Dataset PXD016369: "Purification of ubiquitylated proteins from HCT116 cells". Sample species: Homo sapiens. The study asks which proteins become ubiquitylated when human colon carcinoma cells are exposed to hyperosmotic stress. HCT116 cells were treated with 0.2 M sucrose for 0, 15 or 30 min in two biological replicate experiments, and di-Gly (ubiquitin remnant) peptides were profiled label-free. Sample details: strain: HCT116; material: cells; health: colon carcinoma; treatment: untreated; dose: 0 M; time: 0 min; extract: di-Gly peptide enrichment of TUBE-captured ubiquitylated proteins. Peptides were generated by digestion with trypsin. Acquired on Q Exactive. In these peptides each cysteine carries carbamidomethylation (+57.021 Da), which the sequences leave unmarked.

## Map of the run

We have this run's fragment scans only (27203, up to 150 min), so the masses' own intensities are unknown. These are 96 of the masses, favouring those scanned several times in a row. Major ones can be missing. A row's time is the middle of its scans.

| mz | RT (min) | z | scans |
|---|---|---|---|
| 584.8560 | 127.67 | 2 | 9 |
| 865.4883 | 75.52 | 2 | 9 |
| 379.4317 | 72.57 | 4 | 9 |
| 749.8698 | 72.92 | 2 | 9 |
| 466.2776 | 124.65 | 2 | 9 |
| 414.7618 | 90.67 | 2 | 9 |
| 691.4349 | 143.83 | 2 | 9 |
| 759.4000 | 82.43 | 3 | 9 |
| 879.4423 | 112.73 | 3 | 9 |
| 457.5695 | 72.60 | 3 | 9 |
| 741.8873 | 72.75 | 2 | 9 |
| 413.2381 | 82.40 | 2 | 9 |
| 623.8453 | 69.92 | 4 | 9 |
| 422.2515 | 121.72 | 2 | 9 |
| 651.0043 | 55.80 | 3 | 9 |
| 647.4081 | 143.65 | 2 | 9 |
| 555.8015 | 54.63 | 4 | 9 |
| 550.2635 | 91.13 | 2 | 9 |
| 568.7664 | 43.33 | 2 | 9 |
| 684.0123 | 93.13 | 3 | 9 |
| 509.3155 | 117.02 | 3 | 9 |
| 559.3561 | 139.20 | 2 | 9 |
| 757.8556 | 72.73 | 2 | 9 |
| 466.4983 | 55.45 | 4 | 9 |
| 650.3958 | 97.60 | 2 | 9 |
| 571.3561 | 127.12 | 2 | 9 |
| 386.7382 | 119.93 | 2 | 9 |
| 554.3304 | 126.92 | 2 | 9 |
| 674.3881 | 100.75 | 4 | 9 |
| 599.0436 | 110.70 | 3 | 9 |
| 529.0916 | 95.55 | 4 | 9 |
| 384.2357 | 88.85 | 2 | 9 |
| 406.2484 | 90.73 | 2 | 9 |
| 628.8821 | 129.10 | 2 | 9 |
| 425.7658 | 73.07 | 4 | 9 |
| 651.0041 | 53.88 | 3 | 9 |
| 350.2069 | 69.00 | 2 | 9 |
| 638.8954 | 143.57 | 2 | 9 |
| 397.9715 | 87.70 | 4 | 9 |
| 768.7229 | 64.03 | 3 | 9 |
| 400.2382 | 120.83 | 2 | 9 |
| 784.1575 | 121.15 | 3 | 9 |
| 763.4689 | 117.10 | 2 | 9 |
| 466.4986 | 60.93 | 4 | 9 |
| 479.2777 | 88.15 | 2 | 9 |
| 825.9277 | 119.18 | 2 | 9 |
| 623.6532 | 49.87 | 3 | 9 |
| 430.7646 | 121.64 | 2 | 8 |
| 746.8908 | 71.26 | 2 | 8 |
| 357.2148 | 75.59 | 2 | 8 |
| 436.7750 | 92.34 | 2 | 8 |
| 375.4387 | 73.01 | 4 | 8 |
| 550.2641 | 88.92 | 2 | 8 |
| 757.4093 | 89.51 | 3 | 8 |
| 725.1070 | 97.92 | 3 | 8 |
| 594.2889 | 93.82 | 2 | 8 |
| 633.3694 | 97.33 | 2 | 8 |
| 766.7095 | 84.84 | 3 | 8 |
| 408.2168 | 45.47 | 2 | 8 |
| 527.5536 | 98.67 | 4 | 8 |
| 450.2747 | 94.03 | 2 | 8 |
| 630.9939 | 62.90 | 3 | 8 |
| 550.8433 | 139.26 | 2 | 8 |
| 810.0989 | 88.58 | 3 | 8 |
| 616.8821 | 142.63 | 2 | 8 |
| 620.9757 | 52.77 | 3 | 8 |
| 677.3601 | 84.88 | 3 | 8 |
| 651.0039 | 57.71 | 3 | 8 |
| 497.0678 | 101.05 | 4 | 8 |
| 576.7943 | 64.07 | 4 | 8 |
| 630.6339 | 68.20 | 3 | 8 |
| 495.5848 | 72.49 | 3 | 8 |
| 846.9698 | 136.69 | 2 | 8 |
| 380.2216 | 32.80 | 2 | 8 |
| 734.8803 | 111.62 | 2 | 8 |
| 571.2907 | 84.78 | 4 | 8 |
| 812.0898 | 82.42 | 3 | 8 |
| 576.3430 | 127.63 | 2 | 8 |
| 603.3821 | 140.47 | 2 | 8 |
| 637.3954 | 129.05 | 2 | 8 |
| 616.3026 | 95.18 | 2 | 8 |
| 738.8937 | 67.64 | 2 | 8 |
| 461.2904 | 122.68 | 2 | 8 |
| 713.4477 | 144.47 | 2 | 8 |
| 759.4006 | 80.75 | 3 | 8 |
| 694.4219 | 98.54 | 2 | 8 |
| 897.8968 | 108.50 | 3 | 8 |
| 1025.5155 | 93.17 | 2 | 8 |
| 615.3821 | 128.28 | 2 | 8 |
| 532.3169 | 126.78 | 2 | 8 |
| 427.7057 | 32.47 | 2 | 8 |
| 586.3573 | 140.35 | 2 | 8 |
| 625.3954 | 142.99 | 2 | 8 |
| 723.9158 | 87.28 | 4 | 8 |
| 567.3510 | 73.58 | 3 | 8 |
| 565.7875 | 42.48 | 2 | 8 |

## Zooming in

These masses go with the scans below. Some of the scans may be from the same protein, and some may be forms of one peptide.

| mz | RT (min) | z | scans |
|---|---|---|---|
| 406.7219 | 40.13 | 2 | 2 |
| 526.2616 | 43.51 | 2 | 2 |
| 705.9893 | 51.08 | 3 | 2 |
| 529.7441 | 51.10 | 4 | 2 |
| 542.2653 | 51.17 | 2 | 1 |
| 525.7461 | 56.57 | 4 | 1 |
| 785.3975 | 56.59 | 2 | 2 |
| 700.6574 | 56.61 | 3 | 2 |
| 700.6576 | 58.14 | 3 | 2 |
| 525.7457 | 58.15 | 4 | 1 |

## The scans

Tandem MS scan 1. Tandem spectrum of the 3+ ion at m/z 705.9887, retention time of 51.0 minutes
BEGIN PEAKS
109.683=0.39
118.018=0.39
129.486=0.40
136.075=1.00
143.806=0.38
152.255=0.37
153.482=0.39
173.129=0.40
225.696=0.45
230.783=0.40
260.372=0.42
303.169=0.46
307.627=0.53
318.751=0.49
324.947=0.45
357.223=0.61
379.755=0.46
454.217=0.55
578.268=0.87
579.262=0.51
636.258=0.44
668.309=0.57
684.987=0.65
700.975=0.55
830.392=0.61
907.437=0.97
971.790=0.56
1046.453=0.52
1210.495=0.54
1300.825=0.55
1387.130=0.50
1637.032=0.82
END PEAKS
Top hit: SIRPDNM[+15.9949]SEYSK[+114.0429]QM[+15.9949]QR
Match confidence: highly likely, 90%
From: Histone deacetylase 2 (HDAC2, Q92769) (or a close relative)
Labelled peaks:
- 136.075: imm. Y
- 173.129: a2
- 357.223: b3
- 454.217: y6++
- 578.268: y4
- 907.437: y6
- 1046.453: b9

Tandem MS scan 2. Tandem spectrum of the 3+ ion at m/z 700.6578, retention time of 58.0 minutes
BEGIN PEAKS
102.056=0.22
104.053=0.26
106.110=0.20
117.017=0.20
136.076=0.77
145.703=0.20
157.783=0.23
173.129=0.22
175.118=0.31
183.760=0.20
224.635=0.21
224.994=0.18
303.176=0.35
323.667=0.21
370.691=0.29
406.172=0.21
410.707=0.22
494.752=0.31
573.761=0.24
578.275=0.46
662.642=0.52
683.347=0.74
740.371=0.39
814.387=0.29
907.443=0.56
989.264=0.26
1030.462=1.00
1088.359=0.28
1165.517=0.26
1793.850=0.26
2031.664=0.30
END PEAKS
Compared with scan 1, this peptide measures about 15.99 Da lighter. Shared peaks include that scan's y4 and y6. Shifted by that mass: that scan's b9 to 1030.462.
Top hit: SIRPDNMSEYSK[+114.0429]QM[+15.9949]QR
Match confidence: almost certain, 99%
From: Histone deacetylase 2 (HDAC2, Q92769) (or a close relative)
Labelled peaks:
- 102.056: imm. E
- 104.053: imm. M
- 136.076: imm. Y
- 173.129: a2
- 175.118: y1
- 303.176: y2
- 410.707: y5++
- 578.275: y4
- 683.347: b6
- 814.387: b7
- 907.443: y6
- 1030.462: b9

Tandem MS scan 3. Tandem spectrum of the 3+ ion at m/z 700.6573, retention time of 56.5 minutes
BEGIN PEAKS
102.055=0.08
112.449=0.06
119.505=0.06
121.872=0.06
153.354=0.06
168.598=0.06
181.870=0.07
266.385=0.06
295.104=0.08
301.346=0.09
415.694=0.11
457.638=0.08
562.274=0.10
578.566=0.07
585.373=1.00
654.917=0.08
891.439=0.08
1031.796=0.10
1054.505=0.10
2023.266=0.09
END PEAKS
Top hit: SIRPDNM[+15.9949]SEYSK[+114.0429]QMQR
Match confidence: highly likely, 90%
From: Histone deacetylase 2 (HDAC2, Q92769) (or a close relative)
Labelled peaks:
- 102.055: imm. E
- 415.694: b7++
- 562.274: y4
- 891.439: y6
- 1054.505: y7

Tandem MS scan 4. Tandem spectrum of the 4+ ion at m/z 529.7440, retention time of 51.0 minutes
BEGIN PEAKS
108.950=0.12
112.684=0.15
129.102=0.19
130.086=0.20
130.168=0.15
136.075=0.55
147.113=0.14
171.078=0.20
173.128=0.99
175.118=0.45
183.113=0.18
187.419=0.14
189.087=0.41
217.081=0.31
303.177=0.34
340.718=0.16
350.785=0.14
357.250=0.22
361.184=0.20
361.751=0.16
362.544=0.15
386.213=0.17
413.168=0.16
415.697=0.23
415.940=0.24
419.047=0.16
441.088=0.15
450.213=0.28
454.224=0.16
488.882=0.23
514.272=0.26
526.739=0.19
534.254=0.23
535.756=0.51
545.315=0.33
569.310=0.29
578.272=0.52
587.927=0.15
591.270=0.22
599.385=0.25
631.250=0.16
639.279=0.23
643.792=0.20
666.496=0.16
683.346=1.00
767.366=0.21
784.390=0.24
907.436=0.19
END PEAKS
Same neutral mass as scan 1, at another charge and at about the same time. The peaks in common include scan 1's y4, y6 and y6++.
Top hit: SIRPDNM[+15.9949]SEYSK[+114.0429]QM[+15.9949]QR
Match confidence: almost certain, 99%
From: Histone deacetylase 2 (HDAC2, Q92769) (or a close relative)
Labelled peaks:
- 136.075: imm. Y
- 173.128: a2
- 175.118: y1
- 183.113: b2-H2O
- 189.087: int SE-CO
- 217.081: int SE
- 303.177: y2
- 386.213: y3-CH4SO
- 415.697: b7++
- 450.213: y3
- 454.224: y6++
- 514.272: y4-CH4SO
- 535.756: y7++
- 569.310: b5
- 578.272: y4
- 591.270: y8-H2O++
- 639.279: y14+++
- 643.792: y9++
- 683.346: b6
- 907.436: y6

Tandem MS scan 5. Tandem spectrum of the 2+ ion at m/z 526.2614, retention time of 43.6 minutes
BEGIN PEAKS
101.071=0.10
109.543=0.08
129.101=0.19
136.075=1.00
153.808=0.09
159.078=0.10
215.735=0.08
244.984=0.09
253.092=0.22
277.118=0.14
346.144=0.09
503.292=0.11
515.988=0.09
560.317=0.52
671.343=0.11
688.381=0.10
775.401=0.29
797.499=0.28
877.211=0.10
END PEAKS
Top hit: [+42.0106]-AYSQGGGK[+114.0429]K
Match confidence: almost certain, 98%
From: Histone deacetylase 2 (HDAC2, Q92769)
Labelled peaks:
- 101.071: imm. Q
- 129.101: y1-H2O
- 136.075: imm. Y
- 277.118: b2
- 346.144: b3-H2O
- 503.292: y4
- 560.317: y5
- 671.343: y6-NH3
- 688.381: y6
- 775.401: y7

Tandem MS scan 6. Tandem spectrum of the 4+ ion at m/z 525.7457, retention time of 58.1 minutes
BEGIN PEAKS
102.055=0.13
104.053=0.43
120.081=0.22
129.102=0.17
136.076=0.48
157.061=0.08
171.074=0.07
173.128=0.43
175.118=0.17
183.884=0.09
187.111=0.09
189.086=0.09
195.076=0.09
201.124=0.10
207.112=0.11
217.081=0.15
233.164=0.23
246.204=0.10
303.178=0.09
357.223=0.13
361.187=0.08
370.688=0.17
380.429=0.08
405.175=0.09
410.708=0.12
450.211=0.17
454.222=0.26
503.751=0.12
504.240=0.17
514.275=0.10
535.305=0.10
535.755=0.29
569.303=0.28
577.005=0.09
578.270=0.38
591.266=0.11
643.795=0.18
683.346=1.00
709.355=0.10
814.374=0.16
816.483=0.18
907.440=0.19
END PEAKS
Same neutral mass as scan 2, in a different charge state and at about the same time. Recurring here: that scan's b6, y1, y2, y4, y5++ and y6.
Top hit: SIRPDNMSEYSK[+114.0429]QM[+15.9949]QR
Match confidence: almost certain, 99%
From: Histone deacetylase 2 (HDAC2, Q92769) (or a close relative)
Labelled peaks:
- 102.055: imm. E
- 104.053: imm. M
- 136.076: imm. Y
- 173.128: a2
- 175.118: y1
- 189.086: int SE-CO
- 201.124: b2
- 217.081: int SE
- 303.178: y2
- 357.223: b3
- 410.708: y5++
- 450.211: y3
- 454.222: y6++
- 514.275: y4-CH4SO
- 535.755: y7++
- 569.303: b5
- 578.270: y4
- 591.266: y8-H2O++
- 643.795: y9++
- 683.346: b6
- 907.440: y6

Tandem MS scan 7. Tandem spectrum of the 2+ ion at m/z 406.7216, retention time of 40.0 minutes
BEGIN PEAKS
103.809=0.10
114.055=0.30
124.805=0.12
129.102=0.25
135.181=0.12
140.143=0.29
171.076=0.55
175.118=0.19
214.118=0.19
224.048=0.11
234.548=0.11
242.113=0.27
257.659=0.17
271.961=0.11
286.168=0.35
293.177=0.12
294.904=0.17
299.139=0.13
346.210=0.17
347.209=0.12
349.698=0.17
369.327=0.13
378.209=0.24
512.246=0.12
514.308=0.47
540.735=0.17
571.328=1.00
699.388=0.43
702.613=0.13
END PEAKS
Top hit: [+42.0106]-AGAGPK[+114.0429]R
Match confidence: almost certain, 99%
From: Large neutral amino acids transporter small subunit 1 (SLC7A5, Q01650) (or a close relative)
Labelled peaks:
- 114.055: b1
- 171.076: b2
- 175.118: y1
- 214.118: a3
- 242.113: b3
- 286.168: y4++
- 514.308: y3
- 571.328: y4
- 699.388: y6

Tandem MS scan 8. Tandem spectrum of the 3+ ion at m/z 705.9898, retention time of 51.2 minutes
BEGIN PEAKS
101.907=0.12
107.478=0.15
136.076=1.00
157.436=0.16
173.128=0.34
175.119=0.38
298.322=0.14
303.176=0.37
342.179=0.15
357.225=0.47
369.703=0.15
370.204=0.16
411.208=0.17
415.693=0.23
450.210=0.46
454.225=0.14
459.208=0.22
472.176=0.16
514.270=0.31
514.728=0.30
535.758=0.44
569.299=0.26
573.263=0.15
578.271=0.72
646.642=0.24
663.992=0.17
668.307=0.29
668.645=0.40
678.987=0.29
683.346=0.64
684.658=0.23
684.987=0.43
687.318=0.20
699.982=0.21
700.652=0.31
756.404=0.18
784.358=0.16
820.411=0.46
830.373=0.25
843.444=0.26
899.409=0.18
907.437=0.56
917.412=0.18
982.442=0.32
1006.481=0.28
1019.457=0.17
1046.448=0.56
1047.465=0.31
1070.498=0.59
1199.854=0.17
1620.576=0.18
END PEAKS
Same neutral mass as scan 4, at another charge and at about the same time. Shared peaks include that scan's b7++, y1, y2, y3, y4, y6, y6++ and y7++.
Top hit: SIRPDNM[+15.9949]SEYSK[+114.0429]QM[+15.9949]QR
Match confidence: almost certain, 99%
From: Histone deacetylase 2 (HDAC2, Q92769) (or a close relative)
Labelled peaks:
- 136.076: imm. Y
- 173.128: a2
- 175.119: y1
- 303.176: y2
- 342.179: b6++
- 357.225: b3
- 415.693: b7++
- 450.210: y3
- 454.225: y6++
- 459.208: b8++
- 514.270: y4-CH4SO
- 514.728: b9-H2O++
- 535.758: y7++
- 569.299: b5
- 578.271: y4
- 683.346: b6
- 684.658: p-CH4SO+++
- 684.987: p-CH4SO+++ isotope
- 699.982: p-H2O+++
- 756.404: y5-CH4SO
- 820.411: y5
- 830.373: b7
- 843.444: y6-CH4SO
- 899.409: b8-H2O
- 907.437: y6
- 917.412: b8
- 1046.448: b9
- 1070.498: y7

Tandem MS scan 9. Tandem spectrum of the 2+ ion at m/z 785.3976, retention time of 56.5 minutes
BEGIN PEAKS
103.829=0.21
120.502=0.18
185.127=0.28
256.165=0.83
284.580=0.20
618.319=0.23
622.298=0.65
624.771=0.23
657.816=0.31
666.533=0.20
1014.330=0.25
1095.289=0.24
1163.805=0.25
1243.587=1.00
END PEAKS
Top hit: ALAAPAAEEK[+114.0429]EEAR
Match confidence: about even, 60%
From: Large neutral amino acids transporter small subunit 1 (SLC7A5, Q01650), if the peptide is right
Labelled peaks:
- 185.127: b2
- 256.165: b3
- 622.298: y10++
- 657.816: y11++
- 1243.587: y10

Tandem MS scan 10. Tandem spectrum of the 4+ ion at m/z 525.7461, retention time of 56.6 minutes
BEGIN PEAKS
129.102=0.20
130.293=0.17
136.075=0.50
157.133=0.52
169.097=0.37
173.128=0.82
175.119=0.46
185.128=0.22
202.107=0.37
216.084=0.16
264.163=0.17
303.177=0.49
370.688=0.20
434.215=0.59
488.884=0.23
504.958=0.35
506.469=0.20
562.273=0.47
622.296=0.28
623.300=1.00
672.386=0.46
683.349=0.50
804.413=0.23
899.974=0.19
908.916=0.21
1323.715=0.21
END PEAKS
The same precursor as scan 6, but 2 min earlier. A modification may sit on another residue here, which would move the fragments between the two sites. Shared peaks include that scan's b6, y1 and y2.
Top hit: SIRPDNM[+15.9949]SEYSK[+114.0429]QMQR
Match confidence: highly likely, 90%
From: Histone deacetylase 2 (HDAC2, Q92769) (or a close relative)
Labelled peaks:
- 136.075: imm. Y
- 173.128: a2
- 175.119: y1
- 303.177: y2
- 434.215: y3
- 562.273: y4
- 683.349: b6
- 804.413: y5

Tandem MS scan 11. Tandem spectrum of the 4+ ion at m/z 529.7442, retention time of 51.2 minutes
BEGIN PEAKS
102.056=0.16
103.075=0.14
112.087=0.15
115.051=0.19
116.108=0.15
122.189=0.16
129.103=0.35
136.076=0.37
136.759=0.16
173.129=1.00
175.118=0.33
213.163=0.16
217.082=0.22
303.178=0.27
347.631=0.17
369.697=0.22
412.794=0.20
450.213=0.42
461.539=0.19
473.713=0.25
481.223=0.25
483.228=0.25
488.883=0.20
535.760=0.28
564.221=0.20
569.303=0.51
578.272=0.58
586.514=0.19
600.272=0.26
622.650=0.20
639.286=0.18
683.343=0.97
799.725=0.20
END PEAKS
The same neutral mass as scan 8, at another charge and at about the same time. Shared peaks include scan 8's b5, b6, y1, y2, y3, y4 and y7++.
Top hit: SIRPDNM[+15.9949]SEYSK[+114.0429]QM[+15.9949]QR
Match confidence: almost certain, 99%
From: Histone deacetylase 2 (HDAC2, Q92769) (or a close relative)
Labelled peaks:
- 102.056: imm. E
- 112.087: imm. R-NH3
- 136.076: imm. Y
- 173.129: a2
- 175.118: y1
- 217.082: int SE
- 303.178: y2
- 450.213: y3
- 483.228: int RPDN
- 535.760: y7++
- 569.303: b5
- 578.272: y4
- 600.272: y8++
- 639.286: y14+++
- 683.343: b6

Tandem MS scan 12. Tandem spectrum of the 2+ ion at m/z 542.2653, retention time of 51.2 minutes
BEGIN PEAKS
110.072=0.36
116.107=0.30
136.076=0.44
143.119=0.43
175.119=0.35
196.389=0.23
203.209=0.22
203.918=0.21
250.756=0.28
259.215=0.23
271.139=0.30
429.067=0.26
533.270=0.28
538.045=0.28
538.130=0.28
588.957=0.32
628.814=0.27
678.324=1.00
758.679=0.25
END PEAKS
Top hit: unidentified

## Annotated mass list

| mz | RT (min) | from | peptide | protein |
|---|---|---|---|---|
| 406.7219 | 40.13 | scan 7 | [+42.0106]-AGAGPK[+114.0429]R | SLC7A5 (or a close relative) |
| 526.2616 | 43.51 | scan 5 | [+42.0106]-AYSQGGGK[+114.0429]K | HDAC2 |
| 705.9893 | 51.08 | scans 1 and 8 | SIRPDNM[+15.9949]SEYSK[+114.0429]QM[+15.9949]QR | HDAC2 (or a close relative) |
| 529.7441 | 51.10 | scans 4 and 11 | SIRPDNM[+15.9949]SEYSK[+114.0429]QM[+15.9949]QR | HDAC2 (or a close relative) |
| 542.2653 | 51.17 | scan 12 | unknown | - |
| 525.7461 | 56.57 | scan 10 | SIRPDNM[+15.9949]SEYSK[+114.0429]QMQR | HDAC2 (or a close relative) |
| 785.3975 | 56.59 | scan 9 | ALAAPAAEEK[+114.0429]EEAR (uncertain) | SLC7A5, if the peptide is right |
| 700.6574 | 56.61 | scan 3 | SIRPDNM[+15.9949]SEYSK[+114.0429]QMQR | HDAC2 (or a close relative) |
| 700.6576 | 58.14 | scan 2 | SIRPDNMSEYSK[+114.0429]QM[+15.9949]QR | HDAC2 (or a close relative) |
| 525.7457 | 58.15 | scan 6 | SIRPDNMSEYSK[+114.0429]QM[+15.9949]QR | HDAC2 (or a close relative) |

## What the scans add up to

- Scans 1, 2, 3, 4, 5, 6, 8, 10 and 11: 2 peptides of Histone deacetylase 2 (HDAC2, Q92769). These scans cover residues 2-10 and 79-94 of its 488 residues. 1 of the peptides could also come from a close relative.